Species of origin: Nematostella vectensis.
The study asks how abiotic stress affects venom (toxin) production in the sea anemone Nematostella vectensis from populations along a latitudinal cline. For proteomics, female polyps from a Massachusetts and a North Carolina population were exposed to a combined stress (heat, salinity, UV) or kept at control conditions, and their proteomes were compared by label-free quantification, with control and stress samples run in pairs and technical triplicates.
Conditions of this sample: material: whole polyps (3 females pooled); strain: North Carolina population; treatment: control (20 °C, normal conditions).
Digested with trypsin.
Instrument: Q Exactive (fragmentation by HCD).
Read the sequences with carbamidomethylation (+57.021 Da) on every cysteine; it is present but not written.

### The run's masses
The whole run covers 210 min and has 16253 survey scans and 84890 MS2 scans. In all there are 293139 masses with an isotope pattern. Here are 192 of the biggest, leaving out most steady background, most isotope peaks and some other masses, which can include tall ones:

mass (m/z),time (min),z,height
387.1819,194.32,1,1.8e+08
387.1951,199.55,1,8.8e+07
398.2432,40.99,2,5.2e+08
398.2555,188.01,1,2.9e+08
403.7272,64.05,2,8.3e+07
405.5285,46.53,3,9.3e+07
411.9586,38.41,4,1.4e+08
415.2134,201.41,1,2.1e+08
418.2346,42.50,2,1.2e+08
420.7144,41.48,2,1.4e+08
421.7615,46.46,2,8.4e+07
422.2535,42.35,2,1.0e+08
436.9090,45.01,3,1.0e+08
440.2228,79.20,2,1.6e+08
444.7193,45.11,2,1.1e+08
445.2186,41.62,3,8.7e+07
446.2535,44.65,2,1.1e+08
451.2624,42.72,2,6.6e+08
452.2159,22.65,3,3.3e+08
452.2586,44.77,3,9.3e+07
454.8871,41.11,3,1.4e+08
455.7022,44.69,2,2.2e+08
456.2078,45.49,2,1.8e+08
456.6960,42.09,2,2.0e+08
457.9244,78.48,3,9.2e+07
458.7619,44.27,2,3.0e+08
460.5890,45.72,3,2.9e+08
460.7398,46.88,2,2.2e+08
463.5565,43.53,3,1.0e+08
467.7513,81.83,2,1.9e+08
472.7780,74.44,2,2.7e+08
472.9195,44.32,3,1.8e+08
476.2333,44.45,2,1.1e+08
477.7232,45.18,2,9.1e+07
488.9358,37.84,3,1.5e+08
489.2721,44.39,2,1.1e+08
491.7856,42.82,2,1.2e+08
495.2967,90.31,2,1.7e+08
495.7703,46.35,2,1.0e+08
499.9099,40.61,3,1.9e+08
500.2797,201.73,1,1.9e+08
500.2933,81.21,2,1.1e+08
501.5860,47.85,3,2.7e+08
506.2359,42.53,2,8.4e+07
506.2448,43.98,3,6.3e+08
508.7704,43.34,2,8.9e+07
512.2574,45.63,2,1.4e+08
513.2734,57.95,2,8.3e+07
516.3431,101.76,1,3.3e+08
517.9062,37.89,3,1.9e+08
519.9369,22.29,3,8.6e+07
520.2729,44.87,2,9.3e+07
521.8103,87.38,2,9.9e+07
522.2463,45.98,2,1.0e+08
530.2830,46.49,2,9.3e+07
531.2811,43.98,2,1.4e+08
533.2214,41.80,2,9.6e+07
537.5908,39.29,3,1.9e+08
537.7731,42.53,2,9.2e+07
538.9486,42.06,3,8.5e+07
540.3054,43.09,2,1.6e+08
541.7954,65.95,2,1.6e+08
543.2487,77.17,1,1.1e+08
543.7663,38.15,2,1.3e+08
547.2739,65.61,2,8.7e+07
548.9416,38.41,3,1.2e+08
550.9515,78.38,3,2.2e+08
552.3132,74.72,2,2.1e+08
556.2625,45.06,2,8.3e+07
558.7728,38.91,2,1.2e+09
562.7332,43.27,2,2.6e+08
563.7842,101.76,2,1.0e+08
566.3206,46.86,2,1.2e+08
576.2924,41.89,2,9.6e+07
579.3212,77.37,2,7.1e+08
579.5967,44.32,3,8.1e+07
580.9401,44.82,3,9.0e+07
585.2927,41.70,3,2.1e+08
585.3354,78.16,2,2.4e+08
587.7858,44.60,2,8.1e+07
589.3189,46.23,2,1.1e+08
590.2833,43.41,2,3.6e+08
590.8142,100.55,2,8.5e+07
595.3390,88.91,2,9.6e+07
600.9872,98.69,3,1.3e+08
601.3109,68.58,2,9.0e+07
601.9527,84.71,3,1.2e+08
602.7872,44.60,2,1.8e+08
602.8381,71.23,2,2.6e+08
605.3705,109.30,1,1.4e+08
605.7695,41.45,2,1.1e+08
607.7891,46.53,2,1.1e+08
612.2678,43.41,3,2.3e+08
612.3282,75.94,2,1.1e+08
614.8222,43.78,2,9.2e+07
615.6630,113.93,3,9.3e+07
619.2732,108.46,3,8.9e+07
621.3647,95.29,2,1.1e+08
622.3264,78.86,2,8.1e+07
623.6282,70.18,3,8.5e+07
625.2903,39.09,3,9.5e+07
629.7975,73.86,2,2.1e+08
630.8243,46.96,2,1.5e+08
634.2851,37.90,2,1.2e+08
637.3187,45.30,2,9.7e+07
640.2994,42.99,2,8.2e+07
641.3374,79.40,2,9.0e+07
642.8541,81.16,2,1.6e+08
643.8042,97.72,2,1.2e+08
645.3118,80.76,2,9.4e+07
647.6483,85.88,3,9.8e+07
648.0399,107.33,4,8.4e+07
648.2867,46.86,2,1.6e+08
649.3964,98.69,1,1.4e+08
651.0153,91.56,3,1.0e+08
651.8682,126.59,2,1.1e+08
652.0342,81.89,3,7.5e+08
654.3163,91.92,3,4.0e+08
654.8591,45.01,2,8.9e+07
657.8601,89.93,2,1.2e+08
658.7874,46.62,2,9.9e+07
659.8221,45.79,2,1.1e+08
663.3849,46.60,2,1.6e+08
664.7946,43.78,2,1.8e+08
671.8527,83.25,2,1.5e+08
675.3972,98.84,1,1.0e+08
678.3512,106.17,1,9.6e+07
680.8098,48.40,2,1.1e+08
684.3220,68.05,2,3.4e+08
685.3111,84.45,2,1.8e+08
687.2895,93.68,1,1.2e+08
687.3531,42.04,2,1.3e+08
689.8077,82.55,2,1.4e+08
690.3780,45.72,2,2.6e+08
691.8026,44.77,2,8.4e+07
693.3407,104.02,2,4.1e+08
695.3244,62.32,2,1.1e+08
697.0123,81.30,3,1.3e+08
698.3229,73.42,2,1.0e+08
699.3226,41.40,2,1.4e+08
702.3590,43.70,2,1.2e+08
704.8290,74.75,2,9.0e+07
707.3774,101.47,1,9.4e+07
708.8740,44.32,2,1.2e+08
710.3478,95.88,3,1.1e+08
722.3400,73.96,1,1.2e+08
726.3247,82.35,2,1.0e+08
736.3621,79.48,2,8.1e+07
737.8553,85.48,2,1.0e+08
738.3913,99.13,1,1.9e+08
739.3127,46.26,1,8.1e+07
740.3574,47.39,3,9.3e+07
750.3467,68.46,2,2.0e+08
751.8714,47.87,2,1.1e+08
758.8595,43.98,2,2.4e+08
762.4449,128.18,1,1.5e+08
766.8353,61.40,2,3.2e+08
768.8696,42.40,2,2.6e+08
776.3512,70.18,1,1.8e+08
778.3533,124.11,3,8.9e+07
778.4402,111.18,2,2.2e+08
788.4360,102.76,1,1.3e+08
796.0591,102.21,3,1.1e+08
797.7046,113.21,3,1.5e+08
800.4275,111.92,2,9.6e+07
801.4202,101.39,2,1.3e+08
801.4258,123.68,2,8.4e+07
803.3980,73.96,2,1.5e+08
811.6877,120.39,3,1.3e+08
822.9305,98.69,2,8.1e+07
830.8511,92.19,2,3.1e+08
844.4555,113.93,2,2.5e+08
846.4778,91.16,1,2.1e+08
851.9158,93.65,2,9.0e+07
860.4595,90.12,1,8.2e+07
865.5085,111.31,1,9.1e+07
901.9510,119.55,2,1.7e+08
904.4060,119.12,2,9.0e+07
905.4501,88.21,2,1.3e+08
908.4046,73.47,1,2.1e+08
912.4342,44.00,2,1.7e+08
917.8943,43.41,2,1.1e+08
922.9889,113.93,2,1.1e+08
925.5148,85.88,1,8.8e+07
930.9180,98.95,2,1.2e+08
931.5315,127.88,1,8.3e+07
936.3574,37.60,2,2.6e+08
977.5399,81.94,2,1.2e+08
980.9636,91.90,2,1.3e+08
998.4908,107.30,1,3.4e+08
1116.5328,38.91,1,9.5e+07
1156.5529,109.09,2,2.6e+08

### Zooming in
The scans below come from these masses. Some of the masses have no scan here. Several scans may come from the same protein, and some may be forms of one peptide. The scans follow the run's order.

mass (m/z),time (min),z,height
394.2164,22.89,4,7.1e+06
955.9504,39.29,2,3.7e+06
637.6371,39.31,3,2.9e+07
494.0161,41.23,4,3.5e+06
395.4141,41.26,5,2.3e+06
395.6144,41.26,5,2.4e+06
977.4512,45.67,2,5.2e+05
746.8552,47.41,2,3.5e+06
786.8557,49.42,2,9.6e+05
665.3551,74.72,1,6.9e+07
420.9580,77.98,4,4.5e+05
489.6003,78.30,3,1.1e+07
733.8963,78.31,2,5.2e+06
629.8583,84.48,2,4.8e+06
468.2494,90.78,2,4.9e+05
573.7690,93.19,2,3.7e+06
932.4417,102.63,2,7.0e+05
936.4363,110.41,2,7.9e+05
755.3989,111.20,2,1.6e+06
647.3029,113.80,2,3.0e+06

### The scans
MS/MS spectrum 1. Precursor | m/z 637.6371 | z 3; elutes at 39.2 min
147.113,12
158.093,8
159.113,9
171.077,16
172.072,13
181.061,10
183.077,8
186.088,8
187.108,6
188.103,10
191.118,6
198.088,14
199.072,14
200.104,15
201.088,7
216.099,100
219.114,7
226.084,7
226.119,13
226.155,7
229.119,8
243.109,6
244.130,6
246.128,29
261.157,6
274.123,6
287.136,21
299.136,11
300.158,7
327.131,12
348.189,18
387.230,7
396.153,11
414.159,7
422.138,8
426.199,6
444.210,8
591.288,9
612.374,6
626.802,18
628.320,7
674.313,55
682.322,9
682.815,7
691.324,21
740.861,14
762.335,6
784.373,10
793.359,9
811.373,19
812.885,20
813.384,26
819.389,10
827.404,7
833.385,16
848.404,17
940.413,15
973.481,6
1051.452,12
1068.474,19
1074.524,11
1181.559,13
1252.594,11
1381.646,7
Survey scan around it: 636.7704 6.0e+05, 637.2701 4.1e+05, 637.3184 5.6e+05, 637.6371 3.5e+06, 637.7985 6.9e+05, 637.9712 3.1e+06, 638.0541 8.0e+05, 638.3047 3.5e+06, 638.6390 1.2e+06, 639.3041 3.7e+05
Peptide: TNAGSVEAIQEHPNDSNK
Reliability: 99%
Other contenders: none
From: Lethal giant larvae homologue 2 domain-containing protein (NEMVEDRAFT_v1g85009, A7RKR7)
Peaks accounted for:
147.113,12 (y(1))
158.093,8 (int(NA-CO))
159.113,9 (int(SV-CO))
171.077,16 (none)
172.072,13 (none)
181.061,10 (none)
183.077,8 (int(EA-H2O))
186.088,8 (int(NA))
187.108,6 (int(SV))
188.103,10 (a(2))
191.118,6 (none)
198.088,14 (b(2)-H2O)
199.072,14 (b(2)-NH3)
200.104,15 (none)
201.088,7 (int(EA))
216.099,100 (b(2))
219.114,7 (none)
226.084,7 (none)
226.119,13 (none)
226.155,7 (none)
229.119,8 (int(VE))
243.109,6 (int(NAG))
244.130,6 (y(2)-NH3)
246.128,29 (none)
261.157,6 (y(2))
274.123,6 (none)
287.136,21 (b(3))
299.136,11 (none)
300.158,7 (int(VEA))
327.131,12 (b(4)-NH3)
348.189,18 (y(3))
387.230,7 (none)
396.153,11 (none)
414.159,7 (b(5)-NH3)
422.138,8 (none)
426.199,6 (none)
444.210,8 (none)
591.288,9 (y(10)(2+))
612.374,6 (none)
626.802,18 (y(11)(2+))
628.320,7 (none)
674.313,55 (y(6))
682.322,9 (y(12)-H2O(2+))
682.815,7 (y(12)-NH3(2+))
691.324,21 (y(12)(2+))
740.861,14 (y(13)(2+))
762.335,6 (none)
784.373,10 (y(14)(2+))
793.359,9 (y(7)-H2O)
811.373,19 (y(7))
812.885,20 (y(15)(2+))
813.384,26 (y(15)(2+) iso1)
819.389,10 (none)
827.404,7 (none)
833.385,16 (none)
848.404,17 (y(16)(2+))
940.413,15 (y(8))
973.481,6 (none)
1051.452,12 (y(9)-NH3)
1068.474,19 (y(9))
1074.524,11 (none)
1181.559,13 (y(10))
1252.594,11 (y(11))
1381.646,7 (y(12))

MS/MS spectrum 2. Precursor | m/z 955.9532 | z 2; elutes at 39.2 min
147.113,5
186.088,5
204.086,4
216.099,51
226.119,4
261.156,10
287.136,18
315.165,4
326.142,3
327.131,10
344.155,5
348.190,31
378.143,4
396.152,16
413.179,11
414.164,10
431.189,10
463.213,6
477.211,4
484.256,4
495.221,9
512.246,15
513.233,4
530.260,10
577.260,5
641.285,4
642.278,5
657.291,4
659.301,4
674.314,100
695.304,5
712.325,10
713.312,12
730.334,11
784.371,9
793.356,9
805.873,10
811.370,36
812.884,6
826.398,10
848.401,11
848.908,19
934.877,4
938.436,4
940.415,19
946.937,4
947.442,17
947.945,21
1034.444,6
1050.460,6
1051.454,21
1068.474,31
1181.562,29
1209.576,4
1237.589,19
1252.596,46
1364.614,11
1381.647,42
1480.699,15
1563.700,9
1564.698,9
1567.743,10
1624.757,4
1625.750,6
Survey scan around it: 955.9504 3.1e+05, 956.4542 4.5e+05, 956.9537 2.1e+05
The same neutral mass as scan 1, in a different charge state and at about the same time. Shared peaks include scan 1's y(8), y(9), y(10), y(11), y(12), y(14)(2+), y(15)(2+) and y(16)(2+).
Peptide: TNAGSVEAIQEHPNDSNK
Reliability: 99%
Other contenders: none
From: Lethal giant larvae homologue 2 domain-containing protein (NEMVEDRAFT_v1g85009, A7RKR7)
Peaks accounted for:
147.113,5 (y(1))
186.088,5 (int(NA))
204.086,4 (none)
216.099,51 (b(2))
226.119,4 (none)
261.156,10 (y(2))
287.136,18 (b(3))
315.165,4 (int(AGSV))
326.142,3 (b(4)-H2O)
327.131,10 (b(4)-NH3)
344.155,5 (b(4))
348.190,31 (y(3))
378.143,4 (none)
396.152,16 (none)
413.179,11 (b(5)-H2O)
414.164,10 (b(5)-NH3)
431.189,10 (b(5))
463.213,6 (y(4))
477.211,4 (none)
484.256,4 (none)
495.221,9 (none)
512.246,15 (b(6)-H2O)
513.233,4 (b(6)-NH3)
530.260,10 (b(6))
577.260,5 (y(5))
641.285,4 (b(7)-H2O)
642.278,5 (b(7)-NH3)
657.291,4 (y(6)-NH3)
659.301,4 (b(7))
674.314,100 (y(6))
695.304,5 (none)
712.325,10 (b(8)-H2O)
713.312,12 (b(8)-NH3)
730.334,11 (b(8))
784.371,9 (y(14)(2+))
793.356,9 (y(7)-H2O)
805.873,10 (none)
811.370,36 (y(7))
812.884,6 (y(15)(2+))
826.398,10 (b(9)-NH3)
848.401,11 (y(16)(2+))
848.908,19 (y(16)(2+) iso1)
934.877,4 (none)
938.436,4 (none)
940.415,19 (y(8))
946.937,4 (p-H2O(2+))
947.442,17 (p-NH3(2+))
947.945,21 (p-NH3(2+) iso1)
1034.444,6 (none)
1050.460,6 (y(9)-H2O)
1051.454,21 (y(9)-NH3)
1068.474,31 (y(9))
1181.562,29 (y(10))
1209.576,4 (none)
1237.589,19 (b(12))
1252.596,46 (y(11))
1364.614,11 (y(12)-NH3)
1381.647,42 (y(12))
1480.699,15 (y(13))
1563.700,9 (b(15))
1564.698,9 (b(15) iso1)
1567.743,10 (y(14))
1624.757,4 (y(15))
1625.750,6 (y(15) iso1)

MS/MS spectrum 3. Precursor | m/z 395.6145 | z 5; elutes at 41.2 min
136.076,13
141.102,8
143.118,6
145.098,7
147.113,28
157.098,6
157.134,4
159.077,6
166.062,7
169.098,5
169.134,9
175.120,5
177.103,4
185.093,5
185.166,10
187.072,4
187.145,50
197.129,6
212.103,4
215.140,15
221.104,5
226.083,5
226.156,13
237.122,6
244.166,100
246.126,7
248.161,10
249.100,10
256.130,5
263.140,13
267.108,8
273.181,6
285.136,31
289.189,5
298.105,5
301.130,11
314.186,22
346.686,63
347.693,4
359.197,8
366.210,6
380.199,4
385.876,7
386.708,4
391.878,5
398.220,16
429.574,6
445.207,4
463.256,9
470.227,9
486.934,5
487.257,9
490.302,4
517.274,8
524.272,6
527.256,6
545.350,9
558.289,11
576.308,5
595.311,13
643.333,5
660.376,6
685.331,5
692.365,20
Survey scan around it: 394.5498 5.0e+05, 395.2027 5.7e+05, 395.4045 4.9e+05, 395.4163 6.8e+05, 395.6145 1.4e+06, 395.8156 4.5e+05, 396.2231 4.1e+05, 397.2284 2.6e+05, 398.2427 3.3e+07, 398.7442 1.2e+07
Peptide: TIEHGFPHKPSALAQDPK isolated at M+1
Reliability: 90%
Other contenders: none
From: Lethal giant larvae homologue 2 domain-containing protein (NEMVEDRAFT_v1g85009, A7RKR7)
Peaks accounted for:
136.076,13 (none)
141.102,8 (none)
143.118,6 (none)
145.098,7 (none)
147.113,28 (y(1))
157.098,6 (none)
157.134,4 (none)
159.077,6 (none)
166.062,7 (none)
169.098,5 (none)
169.134,9 (none)
175.120,5 (none)
177.103,4 (none)
185.093,5 (none)
185.166,10 (none)
187.072,4 (none)
187.145,50 (a(2))
197.129,6 (b(2)-H2O)
212.103,4 (none)
215.140,15 (b(2))
221.104,5 (none)
226.083,5 (none)
226.156,13 (y(2)-H2O)
237.122,6 (none)
244.166,100 (y(2))
246.126,7 (none)
248.161,10 (none)
249.100,10 (none)
256.130,5 (int(PSA))
263.140,13 (none)
267.108,8 (none)
273.181,6 (none)
285.136,31 (none)
289.189,5 (none)
298.105,5 (none)
301.130,11 (none)
314.186,22 (none)
346.686,63 (none)
347.693,4 (none)
359.197,8 (y(3))
366.210,6 (none)
380.199,4 (none)
385.876,7 (none)
386.708,4 (none)
391.878,5 (none)
398.220,16 (none)
429.574,6 (none)
445.207,4 (none)
463.256,9 (none)
470.227,9 (y(4)-NH3)
486.934,5 (none)
487.257,9 (y(4))
490.302,4 (none)
517.274,8 (none)
524.272,6 (b(9)(2+))
527.256,6 (none)
545.350,9 (none)
558.289,11 (y(5))
576.308,5 (none)
595.311,13 (none)
643.333,5 (b(12)-NH3(2+))
660.376,6 (none)
685.331,5 (b(6))
692.365,20 (none)

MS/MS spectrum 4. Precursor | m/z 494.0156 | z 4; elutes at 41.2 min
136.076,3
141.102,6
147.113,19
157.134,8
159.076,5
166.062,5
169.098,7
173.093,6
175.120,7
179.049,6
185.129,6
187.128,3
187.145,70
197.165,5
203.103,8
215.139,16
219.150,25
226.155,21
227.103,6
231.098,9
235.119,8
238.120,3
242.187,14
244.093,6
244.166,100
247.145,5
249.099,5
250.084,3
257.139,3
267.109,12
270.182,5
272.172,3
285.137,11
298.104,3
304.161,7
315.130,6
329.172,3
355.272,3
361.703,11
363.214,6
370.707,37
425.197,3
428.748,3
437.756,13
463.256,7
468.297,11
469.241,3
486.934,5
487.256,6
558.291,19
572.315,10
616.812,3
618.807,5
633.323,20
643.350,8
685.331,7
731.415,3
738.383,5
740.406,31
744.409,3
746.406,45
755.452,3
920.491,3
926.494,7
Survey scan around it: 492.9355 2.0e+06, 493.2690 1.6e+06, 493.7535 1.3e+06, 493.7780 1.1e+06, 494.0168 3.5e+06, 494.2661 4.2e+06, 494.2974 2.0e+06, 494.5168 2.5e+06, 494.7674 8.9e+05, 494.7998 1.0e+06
Peptide: TIEHGFPHKPSALAQDPK
Reliability: 90%
Other contenders: none
From: Lethal giant larvae homologue 2 domain-containing protein (NEMVEDRAFT_v1g85009, A7RKR7)
Peaks accounted for:
136.076,3 (none)
141.102,6 (none)
147.113,19 (y(1))
157.134,8 (none)
159.076,5 (none)
166.062,5 (none)
169.098,7 (none)
173.093,6 (none)
175.120,7 (none)
179.049,6 (none)
185.129,6 (none)
187.128,3 (none)
187.145,70 (a(2))
197.165,5 (none)
203.103,8 (none)
215.139,16 (b(2))
219.150,25 (none)
226.155,21 (y(2)-H2O)
227.103,6 (none)
231.098,9 (none)
235.119,8 (none)
238.120,3 (none)
242.187,14 (none)
244.093,6 (none)
244.166,100 (y(2))
247.145,5 (none)
249.099,5 (none)
250.084,3 (none)
257.139,3 (none)
267.109,12 (none)
270.182,5 (none)
272.172,3 (none)
285.137,11 (none)
298.104,3 (none)
304.161,7 (none)
315.130,6 (int(AQD))
329.172,3 (none)
355.272,3 (none)
361.703,11 (none)
363.214,6 (int(PHK))
370.707,37 (none)
425.197,3 (none)
428.748,3 (none)
437.756,13 (none)
463.256,7 (none)
468.297,11 (none)
469.241,3 (y(4)-H2O)
486.934,5 (none)
487.256,6 (y(4))
558.291,19 (y(5))
572.315,10 (none)
616.812,3 (none)
618.807,5 (none)
633.323,20 (none)
643.350,8 (none)
685.331,7 (b(6))
731.415,3 (none)
738.383,5 (y(14)-NH3(2+))
740.406,31 (none)
744.409,3 (none)
746.406,45 (none)
755.452,3 (none)
920.491,3 (none)
926.494,7 (y(9))

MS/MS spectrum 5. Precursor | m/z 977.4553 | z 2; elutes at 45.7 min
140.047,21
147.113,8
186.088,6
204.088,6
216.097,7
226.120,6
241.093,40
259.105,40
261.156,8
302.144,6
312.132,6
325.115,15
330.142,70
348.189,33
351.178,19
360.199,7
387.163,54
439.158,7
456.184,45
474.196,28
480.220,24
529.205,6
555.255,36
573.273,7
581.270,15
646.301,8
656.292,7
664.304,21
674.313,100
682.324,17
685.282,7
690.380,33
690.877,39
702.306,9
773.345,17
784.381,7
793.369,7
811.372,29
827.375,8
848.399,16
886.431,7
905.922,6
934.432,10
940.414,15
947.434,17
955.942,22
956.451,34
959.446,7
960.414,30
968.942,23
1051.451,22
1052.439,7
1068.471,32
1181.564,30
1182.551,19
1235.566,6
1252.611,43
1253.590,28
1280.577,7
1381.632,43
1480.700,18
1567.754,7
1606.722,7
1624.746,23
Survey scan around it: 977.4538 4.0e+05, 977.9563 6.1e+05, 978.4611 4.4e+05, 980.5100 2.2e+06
Compared with scan 2, the neutral mass is about 43.00 Da heavier. Shared peaks include that scan's y(10), y(11), y(12), y(13), y(14), y(14)(2+), y(15) and y(16)(2+). Moved by the same mass: that scan's b(2) to 259.105, b(3) to 330.142, b(4) to 387.163, b(5) to 474.196, b(6) to 573.273.
Peptide: [Carbamyl]-TNAGSVEAIQEHPNDSNK
Reliability: 90%
Other contenders: none
From: Lethal giant larvae homologue 2 domain-containing protein (NEMVEDRAFT_v1g85009, A7RKR7)
Peaks accounted for:
140.047,21 (none)
147.113,8 (y(1))
186.088,6 (int(NA))
204.088,6 (none)
216.097,7 (int(AGS))
226.120,6 (none)
241.093,40 (b(2)-H2O)
259.105,40 (b(2))
261.156,8 (y(2))
302.144,6 (a(3))
312.132,6 (b(3)-H2O)
325.115,15 (none)
330.142,70 (b(3))
348.189,33 (y(3))
351.178,19 (none)
360.199,7 (none)
387.163,54 (b(4))
439.158,7 (none)
456.184,45 (b(5)-H2O)
474.196,28 (b(5))
480.220,24 (none)
529.205,6 (none)
555.255,36 (b(6)-H2O)
573.273,7 (b(6))
581.270,15 (none)
646.301,8 (none)
656.292,7 (y(6)-H2O)
664.304,21 (none)
674.313,100 (y(6))
682.324,17 (y(12)-H2O(2+))
685.282,7 (b(7)-NH3)
690.380,33 (none)
690.877,39 (none)
702.306,9 (b(7))
773.345,17 (b(8))
784.381,7 (y(14)(2+))
793.369,7 (y(7)-H2O)
811.372,29 (y(7))
827.375,8 (none)
848.399,16 (y(16)(2+))
886.431,7 (b(9))
905.922,6 (none)
934.432,10 (none)
940.414,15 (y(8))
947.434,17 (none)
955.942,22 (none)
956.451,34 (none)
959.446,7 (none)
960.414,30 (none)
968.942,23 (p-NH3(2+))
1051.451,22 (y(9)-NH3)
1052.439,7 (none)
1068.471,32 (y(9))
1181.564,30 (y(10))
1182.551,19 (none)
1235.566,6 (y(11)-NH3)
1252.611,43 (y(11))
1253.590,28 (none)
1280.577,7 (b(12))
1381.632,43 (y(12))
1480.700,18 (y(13))
1567.754,7 (y(14))
1606.722,7 (b(15))
1624.746,23 (y(15))

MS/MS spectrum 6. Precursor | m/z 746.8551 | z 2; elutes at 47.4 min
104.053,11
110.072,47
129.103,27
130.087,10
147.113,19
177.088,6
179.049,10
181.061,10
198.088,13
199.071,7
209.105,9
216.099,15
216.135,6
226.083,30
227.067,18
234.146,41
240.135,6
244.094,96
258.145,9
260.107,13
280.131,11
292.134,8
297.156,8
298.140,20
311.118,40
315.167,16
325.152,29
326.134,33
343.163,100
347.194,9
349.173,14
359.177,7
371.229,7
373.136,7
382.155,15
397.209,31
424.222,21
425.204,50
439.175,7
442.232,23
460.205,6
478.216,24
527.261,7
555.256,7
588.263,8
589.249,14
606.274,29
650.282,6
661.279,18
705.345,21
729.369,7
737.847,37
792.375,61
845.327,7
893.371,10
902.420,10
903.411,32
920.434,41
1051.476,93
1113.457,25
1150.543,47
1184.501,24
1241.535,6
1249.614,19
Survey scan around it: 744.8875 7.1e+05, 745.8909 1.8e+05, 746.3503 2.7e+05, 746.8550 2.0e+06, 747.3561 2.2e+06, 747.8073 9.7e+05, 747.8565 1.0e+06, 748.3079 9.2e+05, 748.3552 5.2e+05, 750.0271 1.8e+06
Peptide: QDVVMQSVQEDSK
Reliability: 99%
Other contenders: none
From: Lethal giant larvae homologue 2 domain-containing protein (NEMVEDRAFT_v1g85009, A7RKR7)
Peaks accounted for:
104.053,11 (immonium M)
110.072,47 (none)
129.103,27 (y(1)-H2O)
130.087,10 (y(1)-NH3)
147.113,19 (y(1))
177.088,6 (none)
179.049,10 (none)
181.061,10 (none)
198.088,13 (none)
199.071,7 (none)
209.105,9 (none)
216.099,15 (a(2))
216.135,6 (y(2)-H2O)
226.083,30 (b(2)-H2O)
227.067,18 (b(2)-NH3)
234.146,41 (y(2))
240.135,6 (none)
244.094,96 (b(2))
258.145,9 (none)
260.107,13 (int(MQ))
280.131,11 (none)
292.134,8 (none)
297.156,8 (none)
298.140,20 (none)
311.118,40 (none)
315.167,16 (a(3))
325.152,29 (b(3)-H2O)
326.134,33 (b(3)-NH3)
343.163,100 (b(3))
347.194,9 (none)
349.173,14 (y(3))
359.177,7 (int(VMQ))
371.229,7 (none)
373.136,7 (int(QED))
382.155,15 (none)
397.209,31 (none)
424.222,21 (b(4)-H2O)
425.204,50 (b(4)-NH3)
439.175,7 (none)
442.232,23 (b(4))
460.205,6 (y(4)-H2O)
478.216,24 (y(4))
527.261,7 (none)
555.256,7 (b(5)-H2O)
588.263,8 (y(5)-H2O)
589.249,14 (y(5)-NH3)
606.274,29 (y(5))
650.282,6 (none)
661.279,18 (none)
705.345,21 (y(6))
729.369,7 (none)
737.847,37 (p-H2O(2+))
792.375,61 (y(7))
845.327,7 (none)
893.371,10 (none)
902.420,10 (y(8)-H2O)
903.411,32 (y(8)-NH3)
920.434,41 (y(8))
1051.476,93 (y(9))
1113.457,25 (none)
1150.543,47 (y(10))
1184.501,24 (none)
1241.535,6 (none)
1249.614,19 (y(11))

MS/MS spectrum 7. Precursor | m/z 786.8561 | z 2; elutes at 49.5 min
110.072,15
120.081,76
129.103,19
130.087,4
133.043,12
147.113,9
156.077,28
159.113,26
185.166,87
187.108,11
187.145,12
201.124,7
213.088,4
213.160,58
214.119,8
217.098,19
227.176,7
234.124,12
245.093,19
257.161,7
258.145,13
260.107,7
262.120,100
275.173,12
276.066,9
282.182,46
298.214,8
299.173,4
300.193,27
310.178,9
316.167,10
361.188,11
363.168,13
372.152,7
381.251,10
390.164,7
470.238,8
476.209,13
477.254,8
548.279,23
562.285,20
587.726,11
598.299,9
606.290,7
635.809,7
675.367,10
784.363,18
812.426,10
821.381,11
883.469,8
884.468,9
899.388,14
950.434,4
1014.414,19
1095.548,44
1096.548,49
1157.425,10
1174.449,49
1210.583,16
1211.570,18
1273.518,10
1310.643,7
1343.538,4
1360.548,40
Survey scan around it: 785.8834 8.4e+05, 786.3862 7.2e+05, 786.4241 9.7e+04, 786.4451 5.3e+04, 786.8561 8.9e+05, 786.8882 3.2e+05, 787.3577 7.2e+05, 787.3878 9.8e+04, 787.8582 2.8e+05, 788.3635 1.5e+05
Peptide: VISVCDDGEQNSIH
Reliability: 99%
Other contenders: none
From: Lethal giant larvae homologue 2 domain-containing protein (NEMVEDRAFT_v1g85009, A7RKR7)
Peaks accounted for:
110.072,15 (immonium H)
120.081,76 (none)
129.103,19 (none)
130.087,4 (none)
133.043,12 (immonium C(cam))
147.113,9 (none)
156.077,28 (y(1))
159.113,26 (none)
185.166,87 (a(2))
187.108,11 (none)
187.145,12 (none)
201.124,7 (none)
213.088,4 (none)
213.160,58 (b(2))
214.119,8 (none)
217.098,19 (none)
227.176,7 (none)
234.124,12 (none)
245.093,19 (none)
257.161,7 (none)
258.145,13 (none)
260.107,7 (none)
262.120,100 (none)
275.173,12 (none)
276.066,9 (none)
282.182,46 (b(3)-H2O)
298.214,8 (none)
299.173,4 (none)
300.193,27 (b(3))
310.178,9 (none)
316.167,10 (none)
361.188,11 (none)
363.168,13 (none)
372.152,7 (int(EQN))
381.251,10 (b(4)-H2O)
390.164,7 (none)
470.238,8 (y(4))
476.209,13 (none)
477.254,8 (none)
548.279,23 (none)
562.285,20 (none)
587.726,11 (y(10)(2+))
598.299,9 (y(5))
606.290,7 (none)
635.809,7 (none)
675.367,10 (none)
784.363,18 (y(7))
812.426,10 (none)
821.381,11 (none)
883.469,8 (none)
884.468,9 (none)
899.388,14 (y(8))
950.434,4 (none)
1014.414,19 (y(9))
1095.548,44 (none)
1096.548,49 (none)
1157.425,10 (y(10)-NH3)
1174.449,49 (y(10))
1210.583,16 (none)
1211.570,18 (none)
1273.518,10 (y(11))
1310.643,7 (none)
1343.538,4 (none)
1360.548,40 (y(12))

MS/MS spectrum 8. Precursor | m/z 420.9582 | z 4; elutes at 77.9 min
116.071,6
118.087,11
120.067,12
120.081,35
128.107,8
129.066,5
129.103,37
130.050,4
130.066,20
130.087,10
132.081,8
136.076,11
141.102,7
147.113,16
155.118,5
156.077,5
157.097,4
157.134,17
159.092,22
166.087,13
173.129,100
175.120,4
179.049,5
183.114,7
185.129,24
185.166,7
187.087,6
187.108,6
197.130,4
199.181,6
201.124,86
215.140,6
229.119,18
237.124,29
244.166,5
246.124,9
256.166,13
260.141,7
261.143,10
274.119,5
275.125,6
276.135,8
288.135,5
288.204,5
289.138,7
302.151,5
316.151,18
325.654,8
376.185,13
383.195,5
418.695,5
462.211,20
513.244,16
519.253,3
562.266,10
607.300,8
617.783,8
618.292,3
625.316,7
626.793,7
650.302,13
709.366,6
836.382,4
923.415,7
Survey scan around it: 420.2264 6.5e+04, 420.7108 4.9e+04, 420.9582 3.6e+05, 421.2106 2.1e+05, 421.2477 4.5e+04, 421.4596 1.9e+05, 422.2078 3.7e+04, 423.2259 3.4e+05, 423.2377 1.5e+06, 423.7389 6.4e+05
Peptide: SIDLESLSWHHGGDK
Reliability: 99%
Other contenders: none
From: Lethal giant larvae homologue 2 domain-containing protein (NEMVEDRAFT_v1g85009, A7RKR7)
Peaks accounted for:
116.071,6 (none)
118.087,11 (none)
120.067,12 (none)
120.081,35 (none)
128.107,8 (none)
129.066,5 (none)
129.103,37 (y(1)-H2O)
130.050,4 (none)
130.066,20 (none)
130.087,10 (y(1)-NH3)
132.081,8 (none)
136.076,11 (none)
141.102,7 (none)
147.113,16 (y(1))
155.118,5 (none)
156.077,5 (none)
157.097,4 (none)
157.134,17 (none)
159.092,22 (immonium W)
166.087,13 (none)
173.129,100 (a(2))
175.120,4 (none)
179.049,5 (none)
183.114,7 (b(2)-H2O)
185.129,24 (none)
185.166,7 (none)
187.087,6 (none)
187.108,6 (none)
197.130,4 (none)
199.181,6 (none)
201.124,86 (b(2))
215.140,6 (none)
229.119,18 (int(ID))
237.124,29 (none)
244.166,5 (none)
246.124,9 (int(SW-CO))
256.166,13 (none)
260.141,7 (none)
261.143,10 (none)
274.119,5 (int(SW))
275.125,6 (int(HH))
276.135,8 (none)
288.135,5 (none)
288.204,5 (none)
289.138,7 (none)
302.151,5 (none)
316.151,18 (b(3))
325.654,8 (y(6)(2+))
376.185,13 (y(4))
383.195,5 (none)
418.695,5 (y(7)(2+))
462.211,20 (y(8)(2+))
513.244,16 (y(5))
519.253,3 (none)
562.266,10 (y(10)(2+))
607.300,8 (none)
617.783,8 (y(11)-H2O(2+))
618.292,3 (none)
625.316,7 (none)
626.793,7 (y(11)(2+))
650.302,13 (y(6))
709.366,6 (none)
836.382,4 (y(7))
923.415,7 (y(8))

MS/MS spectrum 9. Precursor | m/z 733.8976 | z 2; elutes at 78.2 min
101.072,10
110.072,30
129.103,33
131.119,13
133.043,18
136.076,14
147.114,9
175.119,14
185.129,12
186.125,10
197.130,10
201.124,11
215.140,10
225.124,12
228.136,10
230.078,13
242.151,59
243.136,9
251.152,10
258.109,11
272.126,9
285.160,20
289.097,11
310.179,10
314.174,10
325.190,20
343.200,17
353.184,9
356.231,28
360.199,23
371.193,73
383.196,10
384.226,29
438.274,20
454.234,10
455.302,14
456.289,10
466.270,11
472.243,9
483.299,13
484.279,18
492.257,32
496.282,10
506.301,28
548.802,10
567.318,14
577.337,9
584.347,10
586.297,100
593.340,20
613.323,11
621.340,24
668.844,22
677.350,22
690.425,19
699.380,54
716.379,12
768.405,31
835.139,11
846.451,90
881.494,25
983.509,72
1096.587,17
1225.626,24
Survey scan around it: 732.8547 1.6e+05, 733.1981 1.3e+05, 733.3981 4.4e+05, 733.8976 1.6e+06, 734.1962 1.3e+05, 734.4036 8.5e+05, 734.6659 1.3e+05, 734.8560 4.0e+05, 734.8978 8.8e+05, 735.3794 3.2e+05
Peptide: IQELHFLPEQGR
Reliability: 99%
Other contenders: none
From: Lethal giant larvae homologue 2 domain-containing protein (NEMVEDRAFT_v1g85009, A7RKR7)
Peaks accounted for:
101.072,10 (immonium Q)
110.072,30 (immonium H)
129.103,33 (none)
131.119,13 (none)
133.043,18 (none)
136.076,14 (none)
147.114,9 (none)
175.119,14 (y(1))
185.129,12 (none)
186.125,10 (none)
197.130,10 (none)
201.124,11 (none)
215.140,10 (int(EL-CO))
225.124,12 (b(2)-NH3)
228.136,10 (none)
230.078,13 (none)
242.151,59 (b(2))
243.136,9 (int(EL))
251.152,10 (int(LH))
258.109,11 (int(QE))
272.126,9 (none)
285.160,20 (none)
289.097,11 (none)
310.179,10 (none)
314.174,10 (none)
325.190,20 (none)
343.200,17 (a(3))
353.184,9 (b(3)-H2O)
356.231,28 (none)
360.199,23 (y(3))
371.193,73 (b(3))
383.196,10 (none)
384.226,29 (none)
438.274,20 (none)
454.234,10 (none)
455.302,14 (none)
456.289,10 (none)
466.270,11 (b(4)-H2O)
472.243,9 (none)
483.299,13 (none)
484.279,18 (b(4))
492.257,32 (y(8)(2+))
496.282,10 (none)
506.301,28 (none)
548.802,10 (y(9)(2+))
567.318,14 (none)
577.337,9 (none)
584.347,10 (none)
586.297,100 (y(5))
593.340,20 (a(5))
613.323,11 (y(10)(2+))
621.340,24 (b(5))
668.844,22 (y(11)-NH3(2+))
677.350,22 (y(11)(2+))
690.425,19 (none)
699.380,54 (y(6))
716.379,12 (none)
768.405,31 (b(6))
835.139,11 (none)
846.451,90 (y(7))
881.494,25 (b(7))
983.509,72 (y(8))
1096.587,17 (y(9))
1225.626,24 (y(10))

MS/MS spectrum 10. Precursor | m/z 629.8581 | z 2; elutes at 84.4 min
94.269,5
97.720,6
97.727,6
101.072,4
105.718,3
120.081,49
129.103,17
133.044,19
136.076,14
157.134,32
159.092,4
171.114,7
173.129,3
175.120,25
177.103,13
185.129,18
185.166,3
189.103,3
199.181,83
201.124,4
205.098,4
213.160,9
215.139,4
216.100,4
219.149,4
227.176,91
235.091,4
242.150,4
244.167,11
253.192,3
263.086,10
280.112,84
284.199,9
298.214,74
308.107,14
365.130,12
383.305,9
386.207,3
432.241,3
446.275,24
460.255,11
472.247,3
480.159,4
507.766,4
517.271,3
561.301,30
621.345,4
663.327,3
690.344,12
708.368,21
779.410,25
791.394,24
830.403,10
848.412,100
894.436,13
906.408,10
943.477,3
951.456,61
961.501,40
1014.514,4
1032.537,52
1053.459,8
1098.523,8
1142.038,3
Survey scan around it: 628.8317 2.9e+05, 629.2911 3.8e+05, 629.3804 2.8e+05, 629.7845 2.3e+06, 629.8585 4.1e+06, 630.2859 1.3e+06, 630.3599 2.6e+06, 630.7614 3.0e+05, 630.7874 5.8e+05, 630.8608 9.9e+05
Peptide: LLAIGTEDGTLR
Reliability: 99%
Other contenders: none
From: Lethal giant larvae homologue 2 domain-containing protein (NEMVEDRAFT_v1g85009, A7RKR7)
Peaks accounted for:
94.269,5 (none)
97.720,6 (none)
97.727,6 (none)
101.072,4 (none)
105.718,3 (none)
120.081,49 (none)
129.103,17 (none)
133.044,19 (none)
136.076,14 (none)
157.134,32 (int(LA-CO))
159.092,4 (none)
171.114,7 (int(IG))
173.129,3 (none)
175.120,25 (y(1))
177.103,13 (none)
185.129,18 (int(LA))
185.166,3 (none)
189.103,3 (none)
199.181,83 (a(2))
201.124,4 (none)
205.098,4 (none)
213.160,9 (none)
215.139,4 (int(TL))
216.100,4 (none)
219.149,4 (none)
227.176,91 (b(2))
235.091,4 (none)
242.150,4 (int(AIG))
244.167,11 (none)
253.192,3 (none)
263.086,10 (none)
280.112,84 (none)
284.199,9 (none)
298.214,74 (b(3))
308.107,14 (none)
365.130,12 (none)
383.305,9 (none)
386.207,3 (none)
432.241,3 (none)
446.275,24 (y(4))
460.255,11 (none)
472.247,3 (y(9)-H2O(2+))
480.159,4 (none)
507.766,4 (y(10)-H2O(2+))
517.271,3 (none)
561.301,30 (y(5))
621.345,4 (p-NH3(2+))
663.327,3 (none)
690.344,12 (y(6))
708.368,21 (none)
779.410,25 (none)
791.394,24 (y(7))
830.403,10 (y(8)-H2O)
848.412,100 (y(8))
894.436,13 (none)
906.408,10 (none)
943.477,3 (none)
951.456,61 (none)
961.501,40 (y(9))
1014.514,4 (none)
1032.537,52 (y(10))
1053.459,8 (none)
1098.523,8 (none)
1142.038,3 (none)

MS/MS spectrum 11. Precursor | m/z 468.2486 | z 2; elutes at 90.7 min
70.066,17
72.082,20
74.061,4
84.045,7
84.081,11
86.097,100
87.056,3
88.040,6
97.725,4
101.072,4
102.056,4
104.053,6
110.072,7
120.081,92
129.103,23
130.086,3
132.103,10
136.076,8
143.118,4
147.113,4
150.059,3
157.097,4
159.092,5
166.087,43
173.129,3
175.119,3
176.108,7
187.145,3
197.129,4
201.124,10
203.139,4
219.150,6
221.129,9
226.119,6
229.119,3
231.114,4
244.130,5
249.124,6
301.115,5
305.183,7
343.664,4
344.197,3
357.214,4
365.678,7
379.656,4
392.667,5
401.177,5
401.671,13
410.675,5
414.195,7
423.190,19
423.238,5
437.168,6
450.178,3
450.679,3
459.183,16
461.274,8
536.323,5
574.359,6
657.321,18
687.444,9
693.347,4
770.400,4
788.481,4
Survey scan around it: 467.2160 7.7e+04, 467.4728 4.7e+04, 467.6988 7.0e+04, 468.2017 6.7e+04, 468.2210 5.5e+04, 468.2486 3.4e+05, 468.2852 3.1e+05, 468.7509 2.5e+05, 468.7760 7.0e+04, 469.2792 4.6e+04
Peptide: DKLGQDLF
Reliability: 85%
Other contenders: none
From: Lethal giant larvae homologue 2 domain-containing protein (NEMVEDRAFT_v1g85009, A7RKR7)
Peaks accounted for:
70.066,17 (none)
72.082,20 (none)
74.061,4 (none)
84.045,7 (immonium Q-NH3)
84.081,11 (immonium K-NH3)
86.097,100 (immonium L/I)
87.056,3 (none)
88.040,6 (a(1))
97.725,4 (none)
101.072,4 (immonium Q)
102.056,4 (none)
104.053,6 (none)
110.072,7 (none)
120.081,92 (immonium F)
129.103,23 (none)
130.086,3 (none)
132.103,10 (none)
136.076,8 (none)
143.118,4 (none)
147.113,4 (none)
150.059,3 (none)
157.097,4 (none)
159.092,5 (none)
166.087,43 (y(1))
173.129,3 (none)
175.119,3 (none)
176.108,7 (none)
187.145,3 (none)
197.129,4 (none)
201.124,10 (int(DL-CO))
203.139,4 (none)
219.150,6 (none)
221.129,9 (none)
226.119,6 (b(2)-H2O)
229.119,3 (int(DL))
231.114,4 (none)
244.130,5 (b(2))
249.124,6 (none)
301.115,5 (int(GQD))
305.183,7 (none)
343.664,4 (none)
344.197,3 (none)
357.214,4 (b(3))
365.678,7 (none)
379.656,4 (none)
392.667,5 (none)
401.177,5 (none)
401.671,13 (none)
410.675,5 (none)
414.195,7 (none)
423.190,19 (none)
423.238,5 (none)
437.168,6 (none)
450.178,3 (none)
450.679,3 (none)
459.183,16 (none)
461.274,8 (none)
536.323,5 (none)
574.359,6 (none)
657.321,18 (b(6))
687.444,9 (none)
693.347,4 (none)
770.400,4 (b(7))
788.481,4 (none)

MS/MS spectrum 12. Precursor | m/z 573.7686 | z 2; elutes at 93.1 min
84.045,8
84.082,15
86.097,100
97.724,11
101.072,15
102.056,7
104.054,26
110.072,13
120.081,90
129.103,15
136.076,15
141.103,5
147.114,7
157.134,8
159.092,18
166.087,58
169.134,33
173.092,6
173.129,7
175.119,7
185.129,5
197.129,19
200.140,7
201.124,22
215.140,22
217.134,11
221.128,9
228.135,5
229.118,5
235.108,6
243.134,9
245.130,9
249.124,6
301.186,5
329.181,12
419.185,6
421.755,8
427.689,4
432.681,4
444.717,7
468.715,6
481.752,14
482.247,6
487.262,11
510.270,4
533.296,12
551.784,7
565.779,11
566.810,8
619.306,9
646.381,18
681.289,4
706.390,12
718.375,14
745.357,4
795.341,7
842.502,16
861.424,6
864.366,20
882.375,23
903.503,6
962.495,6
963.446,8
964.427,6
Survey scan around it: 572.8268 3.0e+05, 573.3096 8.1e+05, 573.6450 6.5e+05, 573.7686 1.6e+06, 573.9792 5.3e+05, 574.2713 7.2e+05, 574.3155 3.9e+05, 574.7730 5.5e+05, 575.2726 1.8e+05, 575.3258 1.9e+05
Peptide: IEWHDNSVF
Reliability: 98%
Other contenders: none
From: Lethal giant larvae homologue 2 domain-containing protein (NEMVEDRAFT_v1g85009, A7RKR7)
Peaks accounted for:
84.045,8 (immonium E-H2O)
84.082,15 (none)
86.097,100 (immonium L/I)
97.724,11 (none)
101.072,15 (none)
102.056,7 (immonium E)
104.054,26 (none)
110.072,13 (immonium H)
120.081,90 (immonium F)
129.103,15 (none)
136.076,15 (none)
141.103,5 (none)
147.114,7 (none)
157.134,8 (none)
159.092,18 (immonium W)
166.087,58 (y(1))
169.134,33 (none)
173.092,6 (none)
173.129,7 (none)
175.119,7 (none)
185.129,5 (none)
197.129,19 (none)
200.140,7 (none)
201.124,22 (none)
215.140,22 (a(2))
217.134,11 (none)
221.128,9 (none)
228.135,5 (none)
229.118,5 (none)
235.108,6 (none)
243.134,9 (b(2))
245.130,9 (none)
249.124,6 (none)
301.186,5 (none)
329.181,12 (none)
419.185,6 (none)
421.755,8 (none)
427.689,4 (none)
432.681,4 (b(7)-H2O(2+))
444.717,7 (none)
468.715,6 (none)
481.752,14 (none)
482.247,6 (none)
487.262,11 (none)
510.270,4 (none)
533.296,12 (none)
551.784,7 (none)
565.779,11 (none)
566.810,8 (none)
619.306,9 (none)
646.381,18 (none)
681.289,4 (none)
706.390,12 (none)
718.375,14 (none)
745.357,4 (none)
795.341,7 (b(6))
842.502,16 (none)
861.424,6 (none)
864.366,20 (b(7)-H2O)
882.375,23 (b(7))
903.503,6 (none)
962.495,6 (none)
963.446,8 (none)
964.427,6 (b(8)-NH3)

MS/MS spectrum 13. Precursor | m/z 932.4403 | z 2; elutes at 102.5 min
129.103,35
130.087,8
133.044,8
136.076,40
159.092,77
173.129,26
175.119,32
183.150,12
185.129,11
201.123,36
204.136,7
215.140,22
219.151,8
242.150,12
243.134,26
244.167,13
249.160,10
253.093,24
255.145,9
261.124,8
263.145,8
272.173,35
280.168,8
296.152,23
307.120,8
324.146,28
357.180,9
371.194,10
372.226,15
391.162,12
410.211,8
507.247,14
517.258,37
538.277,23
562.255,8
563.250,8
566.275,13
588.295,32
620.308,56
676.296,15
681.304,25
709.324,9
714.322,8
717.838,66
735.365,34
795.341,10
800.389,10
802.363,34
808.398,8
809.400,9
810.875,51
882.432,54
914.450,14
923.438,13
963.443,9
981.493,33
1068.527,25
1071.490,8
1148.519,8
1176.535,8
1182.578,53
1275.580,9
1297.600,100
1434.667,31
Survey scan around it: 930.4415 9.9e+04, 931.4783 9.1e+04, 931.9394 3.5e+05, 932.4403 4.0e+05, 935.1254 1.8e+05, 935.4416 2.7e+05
Peptide: IEWHDNSVFFAGGMPR isolated at M+1
Reliability: 99%
Other contenders: none
From: Lethal giant larvae homologue 2 domain-containing protein (NEMVEDRAFT_v1g85009, A7RKR7)
Peaks accounted for:
129.103,35 (none)
130.087,8 (none)
133.044,8 (none)
136.076,40 (none)
159.092,77 (immonium W)
173.129,26 (none)
175.119,32 (y(1))
183.150,12 (none)
185.129,11 (none)
201.123,36 (none)
204.136,7 (none)
215.140,22 (a(2))
219.151,8 (none)
242.150,12 (none)
243.134,26 (b(2))
244.167,13 (none)
249.160,10 (none)
253.093,24 (int(HD))
255.145,9 (y(2)-NH3)
261.124,8 (none)
263.145,8 (none)
272.173,35 (y(2))
280.168,8 (none)
296.152,23 (int(WH-CO))
307.120,8 (none)
324.146,28 (int(WH))
357.180,9 (none)
371.194,10 (none)
372.226,15 (none)
391.162,12 (none)
410.211,8 (none)
507.247,14 (none)
517.258,37 (y(5))
538.277,23 (a(4))
562.255,8 (none)
563.250,8 (none)
566.275,13 (b(4))
588.295,32 (y(6))
620.308,56 (none)
676.296,15 (none)
681.304,25 (b(5))
709.324,9 (y(13)-NH3(2+))
714.322,8 (none)
717.838,66 (y(13)(2+))
735.365,34 (y(7))
795.341,10 (b(6))
800.389,10 (none)
802.363,34 (y(14)-NH3(2+))
808.398,8 (none)
809.400,9 (none)
810.875,51 (y(14)(2+))
882.432,54 (y(8))
914.450,14 (none)
923.438,13 (p-NH3(2+))
963.443,9 (b(8)-H2O)
981.493,33 (y(9))
1068.527,25 (y(10))
1071.490,8 (none)
1148.519,8 (none)
1176.535,8 (none)
1182.578,53 (y(11))
1275.580,9 (b(10))
1297.600,100 (y(12))
1434.667,31 (y(13))

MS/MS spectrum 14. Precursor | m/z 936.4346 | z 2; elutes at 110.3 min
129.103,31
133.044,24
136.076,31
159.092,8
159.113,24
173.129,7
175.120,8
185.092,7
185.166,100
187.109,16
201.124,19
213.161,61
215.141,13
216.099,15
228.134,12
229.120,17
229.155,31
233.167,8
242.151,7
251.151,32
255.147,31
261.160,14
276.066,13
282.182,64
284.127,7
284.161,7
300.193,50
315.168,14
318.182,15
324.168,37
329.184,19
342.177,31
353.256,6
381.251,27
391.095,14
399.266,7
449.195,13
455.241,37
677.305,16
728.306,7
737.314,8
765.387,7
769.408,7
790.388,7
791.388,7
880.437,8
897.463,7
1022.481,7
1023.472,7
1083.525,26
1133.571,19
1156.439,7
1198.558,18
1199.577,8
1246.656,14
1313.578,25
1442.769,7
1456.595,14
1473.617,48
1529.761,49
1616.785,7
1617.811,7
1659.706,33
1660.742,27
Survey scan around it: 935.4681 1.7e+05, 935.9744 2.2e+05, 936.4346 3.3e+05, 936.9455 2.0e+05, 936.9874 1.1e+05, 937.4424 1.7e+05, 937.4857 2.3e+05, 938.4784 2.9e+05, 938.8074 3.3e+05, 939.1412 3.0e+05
Compared with scan 7, the neutral mass is about 299.16 Da heavier. The peaks in common include that scan's b(2) and b(3). Moved by the same mass: that scan's y(1) to 455.241 (y(3) here), y(4) to 769.408 (y(6) here), y(5) to 897.463 (y(7) here), y(7) to 1083.525 (y(9) here), y(8) to 1198.558 (y(10) here).
Peptide: VISVCDDGEQNSIHLW
Reliability: 99%
Other contenders: none
From: Lethal giant larvae homologue 2 domain-containing protein (NEMVEDRAFT_v1g85009, A7RKR7)
Peaks accounted for:
129.103,31 (none)
133.044,24 (immonium C(cam))
136.076,31 (none)
159.092,8 (immonium W)
159.113,24 (int(SV-CO))
173.129,7 (int(IS-CO))
175.120,8 (none)
185.092,7 (none)
185.166,100 (a(2))
187.109,16 (int(SV))
201.124,19 (int(IS))
213.161,61 (b(2))
215.141,13 (none)
216.099,15 (none)
228.134,12 (none)
229.120,17 (none)
229.155,31 (none)
233.167,8 (none)
242.151,7 (none)
251.151,32 (int(IH))
255.147,31 (none)
261.160,14 (none)
276.066,13 (int(CD))
282.182,64 (b(3)-H2O)
284.127,7 (none)
284.161,7 (none)
300.193,50 (b(3))
315.168,14 (int(NSI))
318.182,15 (y(2))
324.168,37 (none)
329.184,19 (none)
342.177,31 (none)
353.256,6 (none)
381.251,27 (b(4)-H2O)
391.095,14 (int(CDD))
399.266,7 (b(4))
449.195,13 (none)
455.241,37 (y(3))
677.305,16 (none)
728.306,7 (y(12)-H2O(2+))
737.314,8 (y(12)(2+))
765.387,7 (none)
769.408,7 (y(6))
790.388,7 (none)
791.388,7 (none)
880.437,8 (y(7)-NH3)
897.463,7 (y(7))
1022.481,7 (none)
1023.472,7 (none)
1083.525,26 (y(9))
1133.571,19 (none)
1156.439,7 (none)
1198.558,18 (y(10))
1199.577,8 (none)
1246.656,14 (none)
1313.578,25 (y(11))
1442.769,7 (none)
1456.595,14 (y(12)-NH3)
1473.617,48 (y(12))
1529.761,49 (none)
1616.785,7 (none)
1617.811,7 (none)
1659.706,33 (y(14))
1660.742,27 (none)

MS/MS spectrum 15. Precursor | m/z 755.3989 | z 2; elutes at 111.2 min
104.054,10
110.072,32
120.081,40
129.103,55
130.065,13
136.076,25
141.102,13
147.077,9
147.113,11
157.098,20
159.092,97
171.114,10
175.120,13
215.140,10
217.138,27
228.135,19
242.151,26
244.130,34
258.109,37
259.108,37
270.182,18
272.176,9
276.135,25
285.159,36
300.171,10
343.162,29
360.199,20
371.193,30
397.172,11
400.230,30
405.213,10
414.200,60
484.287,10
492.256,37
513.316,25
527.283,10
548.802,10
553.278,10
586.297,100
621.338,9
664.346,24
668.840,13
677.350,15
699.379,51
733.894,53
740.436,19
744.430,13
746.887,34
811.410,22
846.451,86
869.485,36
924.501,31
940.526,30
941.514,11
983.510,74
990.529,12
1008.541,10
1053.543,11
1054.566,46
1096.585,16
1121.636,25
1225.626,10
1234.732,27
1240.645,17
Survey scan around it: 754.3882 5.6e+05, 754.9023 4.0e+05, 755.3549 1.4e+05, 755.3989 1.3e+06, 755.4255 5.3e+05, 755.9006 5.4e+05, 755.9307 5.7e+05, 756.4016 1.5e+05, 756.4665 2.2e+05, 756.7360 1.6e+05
Against scan 9, the neutral mass is about 43.00 Da heavier. The peaks in common include scan 9's y(6), y(7), y(8), y(8)(2+), y(9), y(9)(2+), y(10) and y(11)(2+). Shifted by that mass: scan 9's b(2) to 285.159, b(3) to 414.200, b(4) to 527.283, b(5) to 664.346, b(6) to 811.410.
Peptide: [Carbamyl]-IQELHFLPEQGR
Reliability: 90%
Other contenders: none
From: Lethal giant larvae homologue 2 domain-containing protein (NEMVEDRAFT_v1g85009, A7RKR7)
Peaks accounted for:
104.054,10 (none)
110.072,32 (immonium H)
120.081,40 (immonium F)
129.103,55 (a(1))
130.065,13 (none)
136.076,25 (none)
141.102,13 (none)
147.077,9 (none)
147.113,11 (none)
157.098,20 (b(1))
159.092,97 (none)
171.114,10 (none)
175.120,13 (y(1))
215.140,10 (none)
217.138,27 (none)
228.135,19 (none)
242.151,26 (none)
244.130,34 (none)
258.109,37 (int(QE))
259.108,37 (none)
270.182,18 (none)
272.176,9 (none)
276.135,25 (none)
285.159,36 (b(2))
300.171,10 (none)
343.162,29 (none)
360.199,20 (y(3))
371.193,30 (int(QEL))
397.172,11 (b(3)-NH3)
400.230,30 (none)
405.213,10 (none)
414.200,60 (b(3))
484.287,10 (none)
492.256,37 (y(8)(2+))
513.316,25 (none)
527.283,10 (b(4))
548.802,10 (y(9)(2+))
553.278,10 (none)
586.297,100 (y(5))
621.338,9 (none)
664.346,24 (b(5))
668.840,13 (y(11)-NH3(2+))
677.350,15 (y(11)(2+))
699.379,51 (y(6))
733.894,53 (none)
740.436,19 (none)
744.430,13 (none)
746.887,34 (p-NH3(2+))
811.410,22 (b(6))
846.451,86 (y(7))
869.485,36 (none)
924.501,31 (b(7))
940.526,30 (none)
941.514,11 (none)
983.510,74 (y(8))
990.529,12 (none)
1008.541,10 (none)
1053.543,11 (none)
1054.566,46 (none)
1096.585,16 (y(9))
1121.636,25 (none)
1225.626,10 (y(10))
1234.732,27 (none)
1240.645,17 (none)

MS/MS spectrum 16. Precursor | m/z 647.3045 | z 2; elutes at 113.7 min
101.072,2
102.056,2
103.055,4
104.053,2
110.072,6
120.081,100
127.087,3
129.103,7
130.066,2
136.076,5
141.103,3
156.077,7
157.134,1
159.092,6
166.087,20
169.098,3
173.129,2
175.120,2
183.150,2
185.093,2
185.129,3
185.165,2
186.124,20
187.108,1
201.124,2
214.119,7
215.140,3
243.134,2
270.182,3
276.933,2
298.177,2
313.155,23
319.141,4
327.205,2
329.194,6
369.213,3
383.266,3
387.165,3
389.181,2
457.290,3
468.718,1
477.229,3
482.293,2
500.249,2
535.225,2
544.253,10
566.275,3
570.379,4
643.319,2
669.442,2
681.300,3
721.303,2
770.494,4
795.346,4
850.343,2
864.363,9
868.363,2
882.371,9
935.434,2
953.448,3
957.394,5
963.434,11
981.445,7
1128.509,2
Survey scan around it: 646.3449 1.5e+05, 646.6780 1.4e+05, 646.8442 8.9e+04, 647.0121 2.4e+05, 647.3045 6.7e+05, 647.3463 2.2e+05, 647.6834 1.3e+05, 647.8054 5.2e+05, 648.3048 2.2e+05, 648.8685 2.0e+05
Relative to scan 12, the neutral mass is about 147.07 Da heavier. Shared peaks include that scan's b(2), b(6), b(7) and y(1).
Peptide: IEWHDNSVFF
Reliability: 99%
Other contenders: none
From: Lethal giant larvae homologue 2 domain-containing protein (NEMVEDRAFT_v1g85009, A7RKR7)
Peaks accounted for:
101.072,2 (none)
102.056,2 (immonium E)
103.055,4 (none)
104.053,2 (none)
110.072,6 (immonium H)
120.081,100 (immonium F)
127.087,3 (none)
129.103,7 (none)
130.066,2 (none)
136.076,5 (none)
141.103,3 (none)
156.077,7 (none)
157.134,1 (none)
159.092,6 (immonium W)
166.087,20 (y(1))
169.098,3 (int(SV-H2O))
173.129,2 (none)
175.120,2 (none)
183.150,2 (none)
185.093,2 (none)
185.129,3 (none)
185.165,2 (none)
186.124,20 (none)
187.108,1 (int(SV))
201.124,2 (none)
214.119,7 (none)
215.140,3 (a(2))
243.134,2 (b(2))
270.182,3 (none)
276.933,2 (none)
298.177,2 (none)
313.155,23 (y(2))
319.141,4 (none)
327.205,2 (none)
329.194,6 (none)
369.213,3 (none)
383.266,3 (none)
387.165,3 (none)
389.181,2 (none)
457.290,3 (none)
468.718,1 (none)
477.229,3 (none)
482.293,2 (none)
500.249,2 (none)
535.225,2 (none)
544.253,10 (none)
566.275,3 (b(4))
570.379,4 (none)
643.319,2 (none)
669.442,2 (none)
681.300,3 (b(5))
721.303,2 (none)
770.494,4 (none)
795.346,4 (b(6))
850.343,2 (none)
864.363,9 (b(7)-H2O)
868.363,2 (none)
882.371,9 (b(7))
935.434,2 (none)
953.448,3 (a(8))
957.394,5 (none)
963.434,11 (b(8)-H2O)
981.445,7 (b(8))
1128.509,2 (b(9))

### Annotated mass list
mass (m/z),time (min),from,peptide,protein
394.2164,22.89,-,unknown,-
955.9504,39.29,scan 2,TNAGSVEAIQEHPNDSNK,Lethal giant larvae homologue 2 domain-containing protein (A7RKR7)
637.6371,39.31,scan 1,TNAGSVEAIQEHPNDSNK,Lethal giant larvae homologue 2 domain-containing protein (A7RKR7)
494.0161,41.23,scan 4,TIEHGFPHKPSALAQDPK,Lethal giant larvae homologue 2 domain-containing protein (A7RKR7)
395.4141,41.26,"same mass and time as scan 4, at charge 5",TIEHGFPHKPSALAQDPK,Lethal giant larvae homologue 2 domain-containing protein (A7RKR7)
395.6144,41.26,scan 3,TIEHGFPHKPSALAQDPK isolated at M+1,Lethal giant larvae homologue 2 domain-containing protein (A7RKR7)
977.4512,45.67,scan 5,[Carbamyl]-TNAGSVEAIQEHPNDSNK,Lethal giant larvae homologue 2 domain-containing protein (A7RKR7)
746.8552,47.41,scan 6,QDVVMQSVQEDSK,Lethal giant larvae homologue 2 domain-containing protein (A7RKR7)
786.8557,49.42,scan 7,VISVCDDGEQNSIH,Lethal giant larvae homologue 2 domain-containing protein (A7RKR7)
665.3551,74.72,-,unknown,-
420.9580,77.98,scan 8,SIDLESLSWHHGGDK,Lethal giant larvae homologue 2 domain-containing protein (A7RKR7)
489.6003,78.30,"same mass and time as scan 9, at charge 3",IQELHFLPEQGR,Lethal giant larvae homologue 2 domain-containing protein (A7RKR7)
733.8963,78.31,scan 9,IQELHFLPEQGR,Lethal giant larvae homologue 2 domain-containing protein (A7RKR7)
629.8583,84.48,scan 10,LLAIGTEDGTLR,Lethal giant larvae homologue 2 domain-containing protein (A7RKR7)
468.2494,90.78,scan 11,DKLGQDLF,Lethal giant larvae homologue 2 domain-containing protein (A7RKR7)
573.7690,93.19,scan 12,IEWHDNSVF,Lethal giant larvae homologue 2 domain-containing protein (A7RKR7)
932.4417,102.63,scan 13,IEWHDNSVFFAGGMPR isolated at M+1,Lethal giant larvae homologue 2 domain-containing protein (A7RKR7)
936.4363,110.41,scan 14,VISVCDDGEQNSIHLW,Lethal giant larvae homologue 2 domain-containing protein (A7RKR7)
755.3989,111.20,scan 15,[Carbamyl]-IQELHFLPEQGR,Lethal giant larvae homologue 2 domain-containing protein (A7RKR7)
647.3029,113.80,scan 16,IEWHDNSVFF,Lethal giant larvae homologue 2 domain-containing protein (A7RKR7)

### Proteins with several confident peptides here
- Scans 1, 2, 3, 4, 5, 6, 7, 8, 9, 10, 11, 12, 13, 14, 15 and 16: 12 peptides of Lethal giant larvae homologue 2 domain-containing protein (NEMVEDRAFT_v1g85009, A7RKR7). These scans cover residues 19-26, 31-48, 51-62, 81-108, 173-203, 230-244 and 284-299 of its 920 residues.